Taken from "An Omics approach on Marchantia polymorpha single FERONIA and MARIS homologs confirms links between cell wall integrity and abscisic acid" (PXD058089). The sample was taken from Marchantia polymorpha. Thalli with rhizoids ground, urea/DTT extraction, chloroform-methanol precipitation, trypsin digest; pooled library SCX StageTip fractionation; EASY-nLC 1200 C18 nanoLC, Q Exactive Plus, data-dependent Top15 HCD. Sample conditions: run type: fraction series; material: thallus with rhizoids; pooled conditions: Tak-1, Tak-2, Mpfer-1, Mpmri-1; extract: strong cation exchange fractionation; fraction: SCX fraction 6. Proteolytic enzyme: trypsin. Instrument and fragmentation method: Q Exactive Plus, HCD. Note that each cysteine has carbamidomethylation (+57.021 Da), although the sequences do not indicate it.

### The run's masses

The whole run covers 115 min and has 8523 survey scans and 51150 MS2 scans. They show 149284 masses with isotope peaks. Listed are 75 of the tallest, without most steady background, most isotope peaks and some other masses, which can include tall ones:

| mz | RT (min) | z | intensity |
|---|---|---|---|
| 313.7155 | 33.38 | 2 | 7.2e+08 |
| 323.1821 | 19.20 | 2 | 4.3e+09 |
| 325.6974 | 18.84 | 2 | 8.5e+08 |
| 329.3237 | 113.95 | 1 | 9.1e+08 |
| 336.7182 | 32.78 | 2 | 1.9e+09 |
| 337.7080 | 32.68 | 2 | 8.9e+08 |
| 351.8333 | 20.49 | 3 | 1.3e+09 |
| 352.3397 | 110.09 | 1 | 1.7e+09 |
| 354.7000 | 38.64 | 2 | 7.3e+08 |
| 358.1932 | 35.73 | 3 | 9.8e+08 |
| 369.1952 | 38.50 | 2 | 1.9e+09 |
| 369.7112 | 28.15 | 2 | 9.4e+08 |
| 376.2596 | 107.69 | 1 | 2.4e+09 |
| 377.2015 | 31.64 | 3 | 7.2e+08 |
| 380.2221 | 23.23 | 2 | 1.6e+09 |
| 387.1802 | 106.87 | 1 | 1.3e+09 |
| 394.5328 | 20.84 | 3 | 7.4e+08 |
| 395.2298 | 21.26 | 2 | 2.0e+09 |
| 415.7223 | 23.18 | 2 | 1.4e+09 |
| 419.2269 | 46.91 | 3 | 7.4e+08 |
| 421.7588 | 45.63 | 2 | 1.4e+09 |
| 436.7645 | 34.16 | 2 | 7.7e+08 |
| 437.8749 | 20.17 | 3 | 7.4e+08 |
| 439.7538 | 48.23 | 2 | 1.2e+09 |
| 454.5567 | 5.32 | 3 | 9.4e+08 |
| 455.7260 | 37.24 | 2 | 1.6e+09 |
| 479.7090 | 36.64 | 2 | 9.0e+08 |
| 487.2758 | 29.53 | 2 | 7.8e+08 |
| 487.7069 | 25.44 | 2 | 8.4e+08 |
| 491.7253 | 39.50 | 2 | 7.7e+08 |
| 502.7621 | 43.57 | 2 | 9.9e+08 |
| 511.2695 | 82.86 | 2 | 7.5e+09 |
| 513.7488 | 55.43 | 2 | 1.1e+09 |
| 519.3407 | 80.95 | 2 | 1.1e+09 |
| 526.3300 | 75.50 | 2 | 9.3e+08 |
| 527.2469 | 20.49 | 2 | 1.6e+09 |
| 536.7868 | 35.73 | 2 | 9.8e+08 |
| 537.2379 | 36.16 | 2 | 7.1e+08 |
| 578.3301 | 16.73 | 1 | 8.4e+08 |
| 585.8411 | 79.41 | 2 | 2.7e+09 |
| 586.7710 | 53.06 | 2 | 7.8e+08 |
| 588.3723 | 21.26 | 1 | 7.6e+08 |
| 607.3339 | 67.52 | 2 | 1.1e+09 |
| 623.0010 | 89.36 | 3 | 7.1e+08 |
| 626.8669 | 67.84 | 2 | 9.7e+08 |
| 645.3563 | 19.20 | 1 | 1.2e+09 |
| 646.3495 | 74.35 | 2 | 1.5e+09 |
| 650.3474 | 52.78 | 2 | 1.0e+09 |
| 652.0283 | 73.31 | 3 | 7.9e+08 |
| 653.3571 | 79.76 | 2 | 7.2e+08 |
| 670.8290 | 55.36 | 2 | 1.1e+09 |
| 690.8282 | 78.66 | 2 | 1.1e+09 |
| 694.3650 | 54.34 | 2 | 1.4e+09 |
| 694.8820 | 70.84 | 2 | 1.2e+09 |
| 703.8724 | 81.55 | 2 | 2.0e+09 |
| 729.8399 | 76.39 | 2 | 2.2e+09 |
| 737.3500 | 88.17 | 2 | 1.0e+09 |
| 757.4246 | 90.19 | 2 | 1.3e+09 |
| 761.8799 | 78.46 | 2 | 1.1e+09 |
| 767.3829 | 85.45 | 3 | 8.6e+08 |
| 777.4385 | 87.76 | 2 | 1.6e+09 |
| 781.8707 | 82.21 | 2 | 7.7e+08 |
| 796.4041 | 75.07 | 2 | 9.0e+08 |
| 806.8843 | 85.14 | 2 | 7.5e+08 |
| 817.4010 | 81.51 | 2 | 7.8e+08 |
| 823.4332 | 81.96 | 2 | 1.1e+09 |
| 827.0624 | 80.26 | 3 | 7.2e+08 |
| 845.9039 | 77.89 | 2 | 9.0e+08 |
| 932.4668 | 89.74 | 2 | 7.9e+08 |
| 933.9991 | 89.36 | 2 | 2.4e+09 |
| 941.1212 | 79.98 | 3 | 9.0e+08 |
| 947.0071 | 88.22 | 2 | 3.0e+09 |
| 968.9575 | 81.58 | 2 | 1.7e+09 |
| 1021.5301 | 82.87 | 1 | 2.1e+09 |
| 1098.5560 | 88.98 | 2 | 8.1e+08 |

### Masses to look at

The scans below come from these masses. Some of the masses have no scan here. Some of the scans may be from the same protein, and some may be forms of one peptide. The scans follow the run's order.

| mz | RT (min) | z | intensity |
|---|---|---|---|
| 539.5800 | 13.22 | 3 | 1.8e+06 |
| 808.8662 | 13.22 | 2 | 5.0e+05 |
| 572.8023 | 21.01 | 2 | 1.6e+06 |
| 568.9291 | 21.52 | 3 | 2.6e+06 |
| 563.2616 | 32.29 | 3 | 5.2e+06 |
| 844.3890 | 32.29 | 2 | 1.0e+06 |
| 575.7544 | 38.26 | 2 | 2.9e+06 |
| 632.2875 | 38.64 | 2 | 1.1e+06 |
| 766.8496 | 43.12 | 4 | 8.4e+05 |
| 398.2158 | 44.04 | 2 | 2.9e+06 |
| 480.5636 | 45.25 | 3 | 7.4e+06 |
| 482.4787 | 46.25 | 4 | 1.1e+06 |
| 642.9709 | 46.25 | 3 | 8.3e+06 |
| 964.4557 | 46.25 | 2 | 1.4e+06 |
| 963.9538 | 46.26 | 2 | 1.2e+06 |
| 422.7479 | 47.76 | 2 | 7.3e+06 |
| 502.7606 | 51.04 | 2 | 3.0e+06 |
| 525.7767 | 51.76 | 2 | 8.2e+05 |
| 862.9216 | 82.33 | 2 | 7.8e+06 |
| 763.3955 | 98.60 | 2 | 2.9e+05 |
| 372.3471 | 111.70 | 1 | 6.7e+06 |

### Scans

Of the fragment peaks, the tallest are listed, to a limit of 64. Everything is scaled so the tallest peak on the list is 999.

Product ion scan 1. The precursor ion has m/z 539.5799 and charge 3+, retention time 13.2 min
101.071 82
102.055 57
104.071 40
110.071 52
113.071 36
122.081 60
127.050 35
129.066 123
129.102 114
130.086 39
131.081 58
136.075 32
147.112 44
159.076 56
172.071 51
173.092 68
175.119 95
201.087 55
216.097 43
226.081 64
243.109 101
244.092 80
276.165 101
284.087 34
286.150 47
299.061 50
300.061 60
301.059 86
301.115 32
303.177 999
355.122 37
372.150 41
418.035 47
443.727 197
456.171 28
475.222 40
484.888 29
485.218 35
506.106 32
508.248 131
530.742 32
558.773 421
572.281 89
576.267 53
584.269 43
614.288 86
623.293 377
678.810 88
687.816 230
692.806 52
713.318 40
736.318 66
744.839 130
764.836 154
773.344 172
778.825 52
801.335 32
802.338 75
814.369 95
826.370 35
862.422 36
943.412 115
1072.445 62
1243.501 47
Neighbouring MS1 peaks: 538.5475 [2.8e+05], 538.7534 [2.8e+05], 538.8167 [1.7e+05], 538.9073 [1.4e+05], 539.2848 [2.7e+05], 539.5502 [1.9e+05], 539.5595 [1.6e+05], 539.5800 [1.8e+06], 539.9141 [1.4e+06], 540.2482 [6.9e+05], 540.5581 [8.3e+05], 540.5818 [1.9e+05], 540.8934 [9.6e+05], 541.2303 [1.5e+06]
Annotated peaks: 175.119 = y1 +R, 303.177 = y2 +Q, 475.222 = y4 +GD, 572.281 = y5 +P, 443.727 = y8^2 +SAR, 508.248 = y9^2 +E, 558.773 = y10^2 +T, 623.293 = y11^2 +E, 687.816 = y12^2 +E, 744.839 = y13^2 +N, 773.344 = y14^2 +G, 129.066 = b2 +AG, 243.109 = b3 +N, 372.150 = b4 +E, 286.150 = y2-NH3, 614.288 = y11-H2O^2, 678.810 = y12-H2O^2, 736.318 = y13-NH3^2, 764.836 = y14-NH3^2, 226.081 = b3-NH3, 355.122 = b4-NH3, 101.071 = a2, 131.081 = int. SA-CO, 159.076 = int. SA, 172.071 = int. GN, 216.097 = int. NE-CO, 244.092 = int. NE, 301.115 = int. GNE, 102.055 = Imm-E
Likeliest peptide: AGNEETESARPGDQR (0.99)
From: RAE1/2 domain-containing protein (Mp_3g01360, A0AAF6AWA4)

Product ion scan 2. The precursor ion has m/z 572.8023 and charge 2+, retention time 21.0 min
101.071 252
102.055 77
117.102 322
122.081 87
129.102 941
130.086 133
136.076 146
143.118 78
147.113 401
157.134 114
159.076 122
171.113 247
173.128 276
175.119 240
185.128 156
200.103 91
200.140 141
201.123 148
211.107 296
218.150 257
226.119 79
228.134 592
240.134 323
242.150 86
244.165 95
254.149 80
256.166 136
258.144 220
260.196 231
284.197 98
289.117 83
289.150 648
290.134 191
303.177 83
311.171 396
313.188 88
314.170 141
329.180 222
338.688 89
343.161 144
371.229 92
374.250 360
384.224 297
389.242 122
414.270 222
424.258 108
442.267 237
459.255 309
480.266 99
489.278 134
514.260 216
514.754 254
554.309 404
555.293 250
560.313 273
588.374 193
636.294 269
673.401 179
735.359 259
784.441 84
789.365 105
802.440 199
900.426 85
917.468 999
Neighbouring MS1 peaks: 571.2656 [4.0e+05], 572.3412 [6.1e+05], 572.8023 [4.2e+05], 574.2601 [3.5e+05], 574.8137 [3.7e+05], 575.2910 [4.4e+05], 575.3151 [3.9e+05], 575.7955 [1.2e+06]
Annotated peaks: 147.113 = y1 +K, 374.250 = y3 +AR, 489.278 = y4 +D, 560.313 = y5 +A, 673.401 = y6 +L, 802.440 = y7 +E, 917.468 = y8 +D, 228.134 = b2 +VQ, 343.161 = b3 +D, 129.102 = y1-H2O, 130.086 = y1-NH3, 514.260 = y9-H2O^2, 514.754 = y9-NH3^2, 211.107 = b2-NH3, 200.140 = a2, 314.170 = int. ELA, 101.071 = Imm-Q, 102.055 = Imm-E
Likeliest peptide: VQDELADARK (0.99)
From: Sulfotransferase (Mp_7g02330, A0AAF6BVC9)

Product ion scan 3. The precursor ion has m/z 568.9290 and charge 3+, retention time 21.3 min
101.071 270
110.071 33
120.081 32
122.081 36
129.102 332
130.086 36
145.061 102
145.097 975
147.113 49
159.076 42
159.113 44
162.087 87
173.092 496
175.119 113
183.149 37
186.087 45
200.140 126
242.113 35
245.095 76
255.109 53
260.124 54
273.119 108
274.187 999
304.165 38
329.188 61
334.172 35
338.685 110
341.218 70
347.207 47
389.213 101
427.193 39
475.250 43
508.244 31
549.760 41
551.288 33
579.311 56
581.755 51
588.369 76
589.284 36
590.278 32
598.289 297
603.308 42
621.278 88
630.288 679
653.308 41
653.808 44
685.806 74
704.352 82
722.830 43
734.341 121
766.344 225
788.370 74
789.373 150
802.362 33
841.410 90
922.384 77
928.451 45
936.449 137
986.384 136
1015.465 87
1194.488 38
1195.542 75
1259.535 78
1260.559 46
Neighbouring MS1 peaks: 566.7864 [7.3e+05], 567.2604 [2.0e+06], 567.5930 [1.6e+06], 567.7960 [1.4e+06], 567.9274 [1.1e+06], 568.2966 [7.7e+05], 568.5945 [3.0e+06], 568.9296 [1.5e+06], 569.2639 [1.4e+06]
Annotated peaks: 175.119 = y1 +R, 274.187 = y2 +V, 389.213 = y3 +D, 603.308 = y5 +VD, 704.352 = y6 +T, 841.410 = y7 +H, 928.451 = y8 +S, 1015.465 = y9 +S, 508.244 = y9^2, 581.755 = y10^2 +M(+15.99), 630.288 = y11^2 +P, 722.830 = y13^2 +GQ, 766.344 = y14^2 +S, 173.092 = b2 +TA, 260.124 = b3 +S, 549.760 = y10-CH4SO^2, 598.289 = y11-CH4SO^2, 621.278 = y11-H2O^2, 685.806 = y12-NH3^2, 734.341 = y14-CH4SO^2, 242.113 = b3-H2O, 427.193 = b5-H2O, 145.097 = a2, 145.061 = int. SG, 159.076 = int. AS, 186.087 = int. GQ, 245.095 = int. PM(+15.99), 255.109 = int. SGQ-H2O, 273.119 = int. SGQ, 101.071 = Imm-Q, 110.071 = Imm-H
Likeliest peptide: TASGQPM(+15.99)SSHTVDDVR at M+1 (0.99)
From: 2'-phosphotransferase (AXG93_1112s1370, A0A176WAP8)

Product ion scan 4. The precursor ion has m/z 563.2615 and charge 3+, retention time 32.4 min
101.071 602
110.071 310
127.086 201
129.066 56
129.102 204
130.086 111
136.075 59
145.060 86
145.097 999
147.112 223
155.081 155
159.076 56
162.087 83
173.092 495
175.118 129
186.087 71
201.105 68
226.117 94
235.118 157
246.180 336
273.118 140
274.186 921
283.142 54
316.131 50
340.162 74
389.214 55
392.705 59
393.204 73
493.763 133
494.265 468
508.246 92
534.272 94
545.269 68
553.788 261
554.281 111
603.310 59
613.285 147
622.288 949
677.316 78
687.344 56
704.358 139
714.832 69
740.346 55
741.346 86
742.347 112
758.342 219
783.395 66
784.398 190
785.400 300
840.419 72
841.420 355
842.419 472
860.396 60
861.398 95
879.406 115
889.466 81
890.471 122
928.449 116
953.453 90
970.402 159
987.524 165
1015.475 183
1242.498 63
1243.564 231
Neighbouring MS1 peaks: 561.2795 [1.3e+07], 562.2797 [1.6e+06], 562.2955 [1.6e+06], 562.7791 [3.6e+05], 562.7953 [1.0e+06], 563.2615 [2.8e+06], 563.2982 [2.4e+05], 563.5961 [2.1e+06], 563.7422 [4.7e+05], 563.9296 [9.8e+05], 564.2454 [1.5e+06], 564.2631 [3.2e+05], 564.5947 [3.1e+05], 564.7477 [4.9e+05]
Annotated peaks: 175.118 = y1 +R, 274.186 = y2 +V, 389.214 = y3 +D, 603.310 = y5 +VD, 704.358 = y6 +T, 841.420 = y7 +H, 928.449 = y8 +S, 1015.475 = y9 +S, 508.246 = y9^2, 1243.564 = y11 +PM, 622.288 = y11^2, 714.832 = y13^2 +GQ, 758.342 = y14^2 +S, 173.092 = b2 +TA, 687.344 = y6-NH3, 613.285 = y11-H2O^2, 677.316 = y12-H2O^2, 155.081 = b2-H2O, 145.097 = a2, 145.060 = int. SG, 159.076 = int. AS, 186.087 = int. GQ, 226.117 = int. QP, 273.118 = int. SGQ, 283.142 = int. GQP, 316.131 = int. PMS, 101.071 = Imm-Q, 110.071 = Imm-H
Likeliest peptide: TASGQPMSSHTVDDVR (0.99)
From: 2'-phosphotransferase (AXG93_1112s1370, A0A176WAP8)

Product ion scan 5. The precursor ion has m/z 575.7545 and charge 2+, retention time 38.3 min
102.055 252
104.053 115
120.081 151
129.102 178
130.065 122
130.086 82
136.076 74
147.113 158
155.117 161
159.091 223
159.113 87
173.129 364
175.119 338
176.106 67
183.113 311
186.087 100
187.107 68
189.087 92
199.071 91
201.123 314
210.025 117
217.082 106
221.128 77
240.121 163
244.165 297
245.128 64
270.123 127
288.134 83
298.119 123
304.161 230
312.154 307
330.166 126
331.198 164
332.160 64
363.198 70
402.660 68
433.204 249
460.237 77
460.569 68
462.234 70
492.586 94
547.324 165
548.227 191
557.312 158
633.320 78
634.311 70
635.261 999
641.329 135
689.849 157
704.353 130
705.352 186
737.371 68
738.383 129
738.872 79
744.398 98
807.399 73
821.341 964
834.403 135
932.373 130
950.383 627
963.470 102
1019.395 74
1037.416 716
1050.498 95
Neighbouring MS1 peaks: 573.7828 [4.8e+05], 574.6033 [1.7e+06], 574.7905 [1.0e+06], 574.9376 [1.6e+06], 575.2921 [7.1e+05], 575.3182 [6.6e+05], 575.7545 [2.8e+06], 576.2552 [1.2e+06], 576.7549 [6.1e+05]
Annotated peaks: 175.119 = y1 +R, 304.161 = y2 +E, 433.204 = y3 +E, 548.227 = y4 +D, 635.261 = y5 +S, 821.341 = y6 +W, 950.383 = y7 +E, 1037.416 = y8 +S, 201.123 = b2 +LS, 330.166 = b3 +E, 402.660 = y6-NH3^2, 932.373 = y7-H2O, 183.113 = b2-H2O, 312.154 = b3-H2O, 173.129 = a2, 189.087 = int. SE-CO, 199.071 = int. SE-H2O, 217.082 = int. SE, 102.055 = Imm-E, 159.091 = Imm-W
Likeliest peptide: LSEWSDEER (0.99)
From: Sulfotransferase (Mp_7g02330, A0AAF6BVC9)

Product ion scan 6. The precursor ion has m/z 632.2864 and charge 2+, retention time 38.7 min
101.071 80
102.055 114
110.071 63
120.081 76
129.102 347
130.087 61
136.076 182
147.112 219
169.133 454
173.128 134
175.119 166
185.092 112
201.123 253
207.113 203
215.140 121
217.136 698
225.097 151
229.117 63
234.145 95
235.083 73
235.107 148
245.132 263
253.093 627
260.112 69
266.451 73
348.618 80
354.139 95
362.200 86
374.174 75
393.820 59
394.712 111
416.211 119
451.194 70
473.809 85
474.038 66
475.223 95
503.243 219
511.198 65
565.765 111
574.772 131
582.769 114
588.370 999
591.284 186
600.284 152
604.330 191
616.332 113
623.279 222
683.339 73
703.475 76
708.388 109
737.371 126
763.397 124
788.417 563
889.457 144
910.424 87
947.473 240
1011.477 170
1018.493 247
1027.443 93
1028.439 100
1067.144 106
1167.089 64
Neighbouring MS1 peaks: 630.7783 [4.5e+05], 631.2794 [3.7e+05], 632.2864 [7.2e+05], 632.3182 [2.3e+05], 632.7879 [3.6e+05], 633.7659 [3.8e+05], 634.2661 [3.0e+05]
Annotated peaks: 147.112 = y1 +K, 416.211 = y4 +GPD, 503.243 = y5 +S, 616.332 = y6 +L, 763.397 = y7 +F, 910.424 = y8 +M(+15.99), 1011.477 = y9 +T, 574.772 = y10^2 +H, 253.093 = b2 +DH, 354.139 = b3 +T, 129.102 = y1-H2O, 130.087 = y1-NH3, 947.473 = y9-CH4SO, 565.765 = y10-H2O^2, 235.083 = b2-H2O, 225.097 = a2, 600.284 = parent-CH4SO^2, 623.279 = parent-H2O^2, 110.071 = Imm-H, 120.081 = Imm-F
Likeliest peptide: DHTM(+15.99)FLSGPDK (0.99)
From: Sulfotransferase (Mp_7g02330, A0AAF6BVC9)

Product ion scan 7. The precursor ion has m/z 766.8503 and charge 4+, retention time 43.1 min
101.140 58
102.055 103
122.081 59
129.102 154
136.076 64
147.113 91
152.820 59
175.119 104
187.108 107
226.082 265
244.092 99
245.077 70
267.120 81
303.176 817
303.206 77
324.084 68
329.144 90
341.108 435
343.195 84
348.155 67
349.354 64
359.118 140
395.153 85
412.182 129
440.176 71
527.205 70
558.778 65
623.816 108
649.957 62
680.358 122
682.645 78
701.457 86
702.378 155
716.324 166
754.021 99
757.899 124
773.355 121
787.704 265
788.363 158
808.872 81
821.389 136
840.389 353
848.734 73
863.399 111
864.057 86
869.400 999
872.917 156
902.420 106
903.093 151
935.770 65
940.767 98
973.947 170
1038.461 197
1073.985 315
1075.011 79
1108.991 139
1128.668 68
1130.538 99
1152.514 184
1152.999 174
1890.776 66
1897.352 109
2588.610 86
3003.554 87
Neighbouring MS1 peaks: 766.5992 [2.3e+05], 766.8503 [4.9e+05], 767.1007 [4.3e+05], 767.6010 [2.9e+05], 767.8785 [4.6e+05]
Annotated peaks: 175.119 = y1 +R, 303.176 = y2 +Q, 558.778 = y10^2, 773.355 = y14^2, 808.872 = y15^2 +A, 872.917 = y16^2 +K, 973.947 = y18^2 +SD, 1038.461 = y19^2 +E, 1073.985 = y20^2 +A, 716.324 = y20^3, 1130.538 = y21^2 +I, 754.021 = y21^3, 787.704 = y22^3 +T, 821.389 = y23^3 +T, 840.389 = y24^3 +G, 869.400 = y25^3 +S, 902.420 = y26^3 +V, 940.767 = y27^3 +D, 244.092 = b2 +EN, 359.118 = b3 +D, 788.363 = b16^2, 226.082 = b2-H2O, 341.108 = b3-H2O, 440.176 = b4-H2O, 527.205 = b5-H2O, 102.055 = a1, 187.108 = int. VS, 329.144 = int. NDV
Likeliest peptide: ENDVSGTTIAESDKAGNEETESARPGDQR at M+1 (0.99)
From: RAE1/2 domain-containing protein (Mp_3g01360, A0AAF6AWA4)

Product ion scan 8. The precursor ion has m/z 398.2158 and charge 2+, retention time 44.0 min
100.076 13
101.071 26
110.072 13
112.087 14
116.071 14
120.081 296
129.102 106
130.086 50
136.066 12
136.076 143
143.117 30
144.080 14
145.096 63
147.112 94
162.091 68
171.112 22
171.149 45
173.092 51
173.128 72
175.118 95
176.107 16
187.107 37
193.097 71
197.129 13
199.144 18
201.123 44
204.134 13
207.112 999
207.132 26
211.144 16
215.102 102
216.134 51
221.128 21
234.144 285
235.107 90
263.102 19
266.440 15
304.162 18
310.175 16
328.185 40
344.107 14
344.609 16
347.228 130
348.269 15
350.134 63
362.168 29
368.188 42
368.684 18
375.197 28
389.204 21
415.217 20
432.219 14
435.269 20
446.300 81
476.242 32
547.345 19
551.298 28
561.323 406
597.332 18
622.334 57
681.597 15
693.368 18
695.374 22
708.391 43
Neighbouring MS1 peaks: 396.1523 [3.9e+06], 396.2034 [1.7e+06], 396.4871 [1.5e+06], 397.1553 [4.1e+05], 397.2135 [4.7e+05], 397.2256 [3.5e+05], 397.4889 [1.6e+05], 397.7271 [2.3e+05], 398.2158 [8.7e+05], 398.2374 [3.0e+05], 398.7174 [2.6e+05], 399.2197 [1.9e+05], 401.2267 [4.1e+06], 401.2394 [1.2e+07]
Annotated peaks: 147.112 = y1 +K, 234.144 = y2 +S, 347.228 = y3 +I, 446.300 = y4 +V, 561.323 = y5 +D, 708.391 = y6 +F, 235.107 = b2 +SF, 350.134 = b3 +D, 129.102 = y1-H2O, 130.086 = y1-NH3, 216.134 = y2-H2O, 207.112 = a2, 173.128 = int. IS-CO, 187.107 = int. DV-CO, 201.123 = int. IS, 215.102 = int. DV, 263.102 = int. FD, 328.185 = int. DVI, 362.168 = int. FDV, 415.217 = int. DVIS, 120.081 = Imm-F
Likeliest peptide: SFDVISK (0.99)
From: Uncharacterized protein (AXG93_1762s1040, A0A176W9D2)

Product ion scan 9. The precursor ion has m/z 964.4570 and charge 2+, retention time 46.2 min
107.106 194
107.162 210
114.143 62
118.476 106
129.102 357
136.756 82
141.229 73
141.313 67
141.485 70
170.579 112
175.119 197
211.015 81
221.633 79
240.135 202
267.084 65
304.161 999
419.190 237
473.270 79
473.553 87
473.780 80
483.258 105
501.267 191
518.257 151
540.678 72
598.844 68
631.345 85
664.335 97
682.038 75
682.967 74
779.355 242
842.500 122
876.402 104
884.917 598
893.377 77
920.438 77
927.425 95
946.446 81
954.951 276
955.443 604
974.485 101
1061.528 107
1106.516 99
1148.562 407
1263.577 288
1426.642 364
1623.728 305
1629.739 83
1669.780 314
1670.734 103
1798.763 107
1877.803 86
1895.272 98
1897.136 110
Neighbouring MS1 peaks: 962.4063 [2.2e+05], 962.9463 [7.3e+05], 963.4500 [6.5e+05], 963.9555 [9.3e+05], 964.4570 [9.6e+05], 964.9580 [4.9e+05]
Annotated peaks: 175.119 = y1 +R, 304.161 = y2 +E, 419.190 = y3 +D, 518.257 = y4 +V, 631.345 = y5 +I, 974.485 = y8 +TNQ, 1061.528 = y9 +S, 1148.562 = y10 +S, 1263.577 = y11 +D, 1426.642 = y12 +Y, 1669.780 = y15 +GSV, 501.267 = b5, 664.335 = b6 +Y, 779.355 = b7 +D, 1623.728 = b15, 240.135 = b2-H2O, 483.258 = b5-H2O, 473.270 = a5, 954.951 = parent-H2O^2, 955.443 = parent-NH3^2
Likeliest peptide: KEGSVYDSSTNQIVDER at M+1 (0.99)
From: 2'-phosphotransferase (AXG93_1112s1370, A0A176WAP8)

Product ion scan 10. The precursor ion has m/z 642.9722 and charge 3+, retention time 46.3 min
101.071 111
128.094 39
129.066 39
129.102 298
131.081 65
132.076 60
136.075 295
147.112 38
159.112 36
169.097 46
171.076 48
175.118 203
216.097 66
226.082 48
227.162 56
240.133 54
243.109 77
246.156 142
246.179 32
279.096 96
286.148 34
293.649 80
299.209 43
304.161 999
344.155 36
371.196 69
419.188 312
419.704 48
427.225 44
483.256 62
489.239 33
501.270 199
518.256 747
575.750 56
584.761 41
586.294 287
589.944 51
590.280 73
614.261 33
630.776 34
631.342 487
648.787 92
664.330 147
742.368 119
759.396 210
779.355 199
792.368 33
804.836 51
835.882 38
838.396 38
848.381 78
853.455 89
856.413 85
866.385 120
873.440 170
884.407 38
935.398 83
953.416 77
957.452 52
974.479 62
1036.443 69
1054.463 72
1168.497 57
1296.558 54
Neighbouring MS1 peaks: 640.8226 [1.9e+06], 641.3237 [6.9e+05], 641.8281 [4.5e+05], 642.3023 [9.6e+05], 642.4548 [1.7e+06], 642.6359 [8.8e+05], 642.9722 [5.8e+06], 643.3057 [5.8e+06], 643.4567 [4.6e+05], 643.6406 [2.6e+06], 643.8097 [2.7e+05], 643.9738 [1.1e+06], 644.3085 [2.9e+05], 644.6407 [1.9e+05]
Annotated peaks: 175.118 = y1 +R, 304.161 = y2 +E, 419.188 = y3 +D, 518.256 = y4 +V, 631.342 = y5 +I, 759.396 = y6 +Q, 873.440 = y7 +N, 974.479 = y8 +T, 501.270 = b5, 664.330 = b6 +Y, 779.355 = b7 +D, 866.385 = b8 +S, 953.416 = b9 +S, 1054.463 = b10 +T, 1168.497 = b11 +N, 584.761 = b11^2, 1296.558 = b12 +Q, 648.787 = b12^2, 286.148 = y2-H2O, 742.368 = y6-NH3, 371.196 = y6-H2O^2, 856.413 = y7-NH3, 957.452 = y8-NH3, 240.133 = b2-H2O, 483.256 = b5-H2O, 848.381 = b8-H2O, 935.398 = b9-H2O, 1036.443 = b10-H2O, 575.750 = b11-H2O^2, 838.396 = a8, 216.097 = int. TN, 243.109 = int. NQ, 279.096 = int. YD, 344.155 = int. TNQ, 101.071 = Imm-Q, 136.075 = Imm-Y
Likeliest peptide: KEGSVYDSSTNQIVDER (0.99)
From: 2'-phosphotransferase (AXG93_1112s1370, A0A176WAP8)

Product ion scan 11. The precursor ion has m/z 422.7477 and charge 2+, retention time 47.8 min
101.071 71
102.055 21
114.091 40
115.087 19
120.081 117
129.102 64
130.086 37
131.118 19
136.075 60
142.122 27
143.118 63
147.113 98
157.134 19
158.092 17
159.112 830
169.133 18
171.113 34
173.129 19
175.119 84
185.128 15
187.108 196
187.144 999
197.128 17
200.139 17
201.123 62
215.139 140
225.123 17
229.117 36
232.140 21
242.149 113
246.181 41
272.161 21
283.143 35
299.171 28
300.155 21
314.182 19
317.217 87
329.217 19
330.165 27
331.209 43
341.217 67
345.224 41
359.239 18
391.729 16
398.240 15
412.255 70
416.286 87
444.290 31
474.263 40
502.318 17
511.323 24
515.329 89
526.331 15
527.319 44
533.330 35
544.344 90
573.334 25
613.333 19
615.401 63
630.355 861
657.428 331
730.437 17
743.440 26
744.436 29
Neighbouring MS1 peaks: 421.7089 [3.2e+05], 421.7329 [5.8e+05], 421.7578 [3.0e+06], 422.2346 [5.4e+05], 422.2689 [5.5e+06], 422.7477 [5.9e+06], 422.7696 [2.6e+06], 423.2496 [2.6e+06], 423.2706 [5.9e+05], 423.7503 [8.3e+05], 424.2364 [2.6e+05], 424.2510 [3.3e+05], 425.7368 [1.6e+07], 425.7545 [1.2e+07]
Annotated peaks: 175.119 = y1 +R, 232.140 = y2 +G, 331.209 = y3 +V, 444.290 = y4 +I, 515.329 = y5 +A, 630.355 = y6 +D, 743.440 = y7 +L, 215.139 = b2 +TL, 330.165 = b3 +D, 158.092 = y1-NH3, 314.182 = y3-NH3, 613.333 = y6-NH3, 197.128 = b2-H2O, 187.144 = a2, 157.134 = int. AI-CO, 185.128 = int. AI, 201.123 = int. LD-CO, 229.117 = int. LD, 300.155 = int. LDA, 341.217 = int. AIVG
Likeliest peptide: TLDAIVGR (0.99)
From: Myb/SANT-like DNA-binding domain-containing protein (AXG93_1390s1120, A0A176W803)
Looks chimeric with: SVLQVAVK, charge 2, m/z 422.27; its peaks: 147.113 = y1, 187.108 = b2, 246.181 = y2, 317.217 = y3, 416.286 = y4, 527.319 = b5, 544.344 = y5, 657.428 = y6

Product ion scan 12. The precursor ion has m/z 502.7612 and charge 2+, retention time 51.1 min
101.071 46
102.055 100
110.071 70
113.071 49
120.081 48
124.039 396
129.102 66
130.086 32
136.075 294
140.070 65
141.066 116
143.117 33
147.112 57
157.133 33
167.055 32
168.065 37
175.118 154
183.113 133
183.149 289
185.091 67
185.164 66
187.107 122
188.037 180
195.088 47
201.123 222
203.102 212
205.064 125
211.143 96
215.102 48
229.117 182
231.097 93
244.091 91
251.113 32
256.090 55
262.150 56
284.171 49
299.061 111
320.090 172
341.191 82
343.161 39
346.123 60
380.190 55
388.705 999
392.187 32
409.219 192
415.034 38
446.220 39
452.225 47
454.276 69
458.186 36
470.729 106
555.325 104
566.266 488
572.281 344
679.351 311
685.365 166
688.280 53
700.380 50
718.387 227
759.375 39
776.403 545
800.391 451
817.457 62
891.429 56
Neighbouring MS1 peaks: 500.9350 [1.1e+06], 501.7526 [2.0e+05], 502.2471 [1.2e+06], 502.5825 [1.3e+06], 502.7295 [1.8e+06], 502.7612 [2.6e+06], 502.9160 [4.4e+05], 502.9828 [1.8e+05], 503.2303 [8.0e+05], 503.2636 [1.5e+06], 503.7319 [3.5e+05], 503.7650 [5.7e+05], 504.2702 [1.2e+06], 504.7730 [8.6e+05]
Annotated peaks: 175.118 = y1 +R, 452.225 = y3 +NY, 566.266 = y4 +N, 679.351 = y5 +L, 776.403 = y6 +P, 388.705 = y6^2, 891.429 = y7 +D, 446.220 = y7^2, 229.117 = b2 +LD, 759.375 = y6-NH3, 380.190 = y6-NH3^2, 201.123 = a2, 136.075 = Imm-Y
Likeliest peptide: LDPLNNYR (0.99)
From: Methyltransferase FkbM domain-containing protein (AXG93_138s1030, A0A176VND2)
Looks chimeric with: TEDVNEVYTLGHK, charge 3, m/z 502.25; its peaks: 147.112 = y1, 231.097 = b2, 284.171 = y2, 341.191 = y3, 346.123 = b3, 454.276 = y4, 555.325 = y5, 688.280 = b6, 718.387 = y6, 817.457 = y7

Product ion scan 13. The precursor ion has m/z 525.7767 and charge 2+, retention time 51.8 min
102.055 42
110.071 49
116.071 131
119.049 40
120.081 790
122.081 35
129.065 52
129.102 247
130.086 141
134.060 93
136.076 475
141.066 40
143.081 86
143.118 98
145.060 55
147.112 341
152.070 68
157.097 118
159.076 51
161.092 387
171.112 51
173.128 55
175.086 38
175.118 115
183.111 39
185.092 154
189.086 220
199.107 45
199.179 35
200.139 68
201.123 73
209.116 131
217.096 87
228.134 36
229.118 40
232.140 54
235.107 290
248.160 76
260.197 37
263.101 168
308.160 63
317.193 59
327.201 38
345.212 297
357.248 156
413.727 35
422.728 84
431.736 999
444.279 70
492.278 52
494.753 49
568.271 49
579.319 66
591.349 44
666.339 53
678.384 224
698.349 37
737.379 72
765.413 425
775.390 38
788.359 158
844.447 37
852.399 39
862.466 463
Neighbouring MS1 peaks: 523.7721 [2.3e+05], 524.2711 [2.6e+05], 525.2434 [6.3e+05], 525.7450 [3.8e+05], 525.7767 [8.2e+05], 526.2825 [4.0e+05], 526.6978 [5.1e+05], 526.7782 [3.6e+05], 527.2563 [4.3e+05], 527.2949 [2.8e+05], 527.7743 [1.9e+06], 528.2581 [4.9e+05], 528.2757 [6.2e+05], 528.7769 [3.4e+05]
Annotated peaks: 147.112 = y1 +K, 260.197 = y2 +L, 357.248 = y3 +P, 444.279 = y4 +S, 591.349 = y5 +F, 678.384 = y6 +S, 765.413 = y7 +S, 862.466 = y8 +P, 431.736 = y8^2, 189.086 = b2 +TS, 129.102 = y1-H2O, 130.086 = y1-NH3, 844.447 = y8-H2O, 422.728 = y8-H2O^2, 161.092 = a2, 157.097 = int. SP-CO, 185.092 = int. SP, 217.096 = int. SF-H2O, 235.107 = int. SF, 120.081 = Imm-F
Likeliest peptide: TSPSSFSPLK (0.99)
From: Methyltransferase FkbM domain-containing protein (AXG93_138s1030, A0A176VND2)

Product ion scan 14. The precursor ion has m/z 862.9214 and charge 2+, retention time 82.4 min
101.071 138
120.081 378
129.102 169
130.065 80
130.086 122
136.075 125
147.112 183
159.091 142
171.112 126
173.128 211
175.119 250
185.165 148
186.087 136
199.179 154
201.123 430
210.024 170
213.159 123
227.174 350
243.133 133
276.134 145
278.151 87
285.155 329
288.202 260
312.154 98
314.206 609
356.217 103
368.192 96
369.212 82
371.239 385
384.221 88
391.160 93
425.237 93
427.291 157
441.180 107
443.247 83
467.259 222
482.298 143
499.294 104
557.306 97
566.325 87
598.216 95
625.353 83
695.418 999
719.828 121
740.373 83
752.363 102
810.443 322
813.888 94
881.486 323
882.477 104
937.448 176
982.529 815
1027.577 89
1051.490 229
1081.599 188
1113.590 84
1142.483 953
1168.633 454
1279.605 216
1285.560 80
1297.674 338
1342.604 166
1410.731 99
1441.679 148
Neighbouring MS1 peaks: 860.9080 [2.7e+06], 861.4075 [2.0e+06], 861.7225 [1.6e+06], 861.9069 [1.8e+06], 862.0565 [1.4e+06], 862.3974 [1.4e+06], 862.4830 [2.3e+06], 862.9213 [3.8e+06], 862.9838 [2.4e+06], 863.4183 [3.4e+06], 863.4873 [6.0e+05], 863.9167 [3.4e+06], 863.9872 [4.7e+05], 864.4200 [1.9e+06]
Annotated peaks: 147.112 = y1 +K, 278.151 = y2 +M, 752.363 = y6, 937.448 = y8 +GQ, 1051.490 = y9 +N, 1279.605 = y11 +DL, 171.112 = b2 +VA, 129.102 = y1-H2O, 130.086 = y1-NH3, 101.071 = Imm-Q, 120.081 = Imm-F
Likeliest peptide: VAFQDLNGQTMELMK (0.90)
From: 2'-phosphotransferase (AXG93_1112s1370, A0A176WAP8)

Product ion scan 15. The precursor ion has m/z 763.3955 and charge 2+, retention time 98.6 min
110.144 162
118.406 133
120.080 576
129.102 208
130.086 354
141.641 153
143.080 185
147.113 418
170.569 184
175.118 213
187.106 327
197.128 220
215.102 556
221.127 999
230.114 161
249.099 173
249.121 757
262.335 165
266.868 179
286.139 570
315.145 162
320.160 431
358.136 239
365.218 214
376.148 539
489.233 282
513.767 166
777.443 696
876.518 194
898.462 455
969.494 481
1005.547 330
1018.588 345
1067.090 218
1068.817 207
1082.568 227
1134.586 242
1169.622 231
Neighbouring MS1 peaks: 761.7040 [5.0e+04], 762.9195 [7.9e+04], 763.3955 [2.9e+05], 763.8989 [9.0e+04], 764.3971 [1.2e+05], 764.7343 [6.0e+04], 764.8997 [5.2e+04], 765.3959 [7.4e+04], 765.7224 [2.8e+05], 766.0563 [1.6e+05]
Annotated peaks: 147.113 = y1 +K, 365.218 = y3 +FA, 898.462 = y8, 969.494 = y9 +A, 1169.622 = y11 +SI, 215.102 = b2 +DV, 286.139 = b3 +A, 129.102 = y1-H2O, 130.086 = y1-NH3, 187.106 = a2, 230.114 = int. AAS, 120.080 = Imm-F
Likeliest peptide: DVAASIASFAEVFAK (0.99)
From: Myb/SANT-like DNA-binding domain-containing protein (AXG93_1390s1120, A0A176W803)

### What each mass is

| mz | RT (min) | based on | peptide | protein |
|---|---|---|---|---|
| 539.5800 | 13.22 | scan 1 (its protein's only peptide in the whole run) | AGNEETESARPGDQR | RAE1/2 domain-containing protein (A0AAF6AWA4) (rests on one peptide) |
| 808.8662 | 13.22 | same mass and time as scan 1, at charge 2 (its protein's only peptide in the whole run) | AGNEETESARPGDQR | RAE1/2 domain-containing protein (A0AAF6AWA4) (rests on one peptide) |
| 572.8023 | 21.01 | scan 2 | VQDELADARK | Sulfotransferase (A0AAF6BVC9) |
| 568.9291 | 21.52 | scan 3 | TASGQPM(+15.99)SSHTVDDVR at M+1 | 2'-phosphotransferase (A0A176WAP8) |
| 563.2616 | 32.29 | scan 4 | TASGQPMSSHTVDDVR | 2'-phosphotransferase (A0A176WAP8) |
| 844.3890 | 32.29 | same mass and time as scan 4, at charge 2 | TASGQPMSSHTVDDVR | 2'-phosphotransferase (A0A176WAP8) |
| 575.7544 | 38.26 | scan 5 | LSEWSDEER | Sulfotransferase (A0AAF6BVC9) |
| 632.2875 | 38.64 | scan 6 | DHTM(+15.99)FLSGPDK | Sulfotransferase (A0AAF6BVC9) |
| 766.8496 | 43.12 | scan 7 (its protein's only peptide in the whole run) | ENDVSGTTIAESDKAGNEETESARPGDQR at M+1 | RAE1/2 domain-containing protein (A0AAF6AWA4) (rests on one peptide) |
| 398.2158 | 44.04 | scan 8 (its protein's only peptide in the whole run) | SFDVISK | Uncharacterized protein (A0A176W9D2) (rests on one peptide) |
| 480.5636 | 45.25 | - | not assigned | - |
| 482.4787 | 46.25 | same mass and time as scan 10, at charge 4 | KEGSVYDSSTNQIVDER | 2'-phosphotransferase (A0A176WAP8) |
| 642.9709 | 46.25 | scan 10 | KEGSVYDSSTNQIVDER | 2'-phosphotransferase (A0A176WAP8) |
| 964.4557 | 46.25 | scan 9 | KEGSVYDSSTNQIVDER at M+1 | 2'-phosphotransferase (A0A176WAP8) |
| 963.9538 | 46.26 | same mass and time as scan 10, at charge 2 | KEGSVYDSSTNQIVDER | 2'-phosphotransferase (A0A176WAP8) |
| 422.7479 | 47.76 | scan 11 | TLDAIVGR | Myb/SANT-like DNA-binding domain-containing protein (A0A176W803) |
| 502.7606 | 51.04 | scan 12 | LDPLNNYR | Methyltransferase FkbM domain-containing protein (A0A176VND2) |
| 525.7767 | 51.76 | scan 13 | TSPSSFSPLK | Methyltransferase FkbM domain-containing protein (A0A176VND2) |
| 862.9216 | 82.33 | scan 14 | VAFQDLNGQTMELMK | 2'-phosphotransferase (A0A176WAP8) |
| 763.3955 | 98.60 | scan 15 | DVAASIASFAEVFAK | Myb/SANT-like DNA-binding domain-containing protein (A0A176W803) |
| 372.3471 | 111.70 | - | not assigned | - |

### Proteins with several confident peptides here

- Scans 1 and 7: 2 peptides of RAE1/2 domain-containing protein (Mp_3g01360, A0AAF6AWA4). These scans cover residues 294-322 of its 806 residues.
- Scans 2, 5 and 6: 3 peptides of Sulfotransferase (Mp_7g02330, A0AAF6BVC9). These scans cover residues 81-89, 103-112 and 121-131 of its 339 residues.
- Scans 3, 4, 9, 10 and 14: 3 peptides of 2'-phosphotransferase (AXG93_1112s1370, A0A176WAP8). These scans cover residues 128-142, 187-203 and 400-415 of its 562 residues.
- Scans 11 and 15: 2 peptides of Myb/SANT-like DNA-binding domain-containing protein (AXG93_1390s1120, A0A176W803). These scans cover residues 273-280 and 405-419 of its 462 residues.
- Scans 12 and 13: 2 peptides of Methyltransferase FkbM domain-containing protein (AXG93_138s1030, A0A176VND2). These scans cover residues 117-126 and 236-243 of its 456 residues.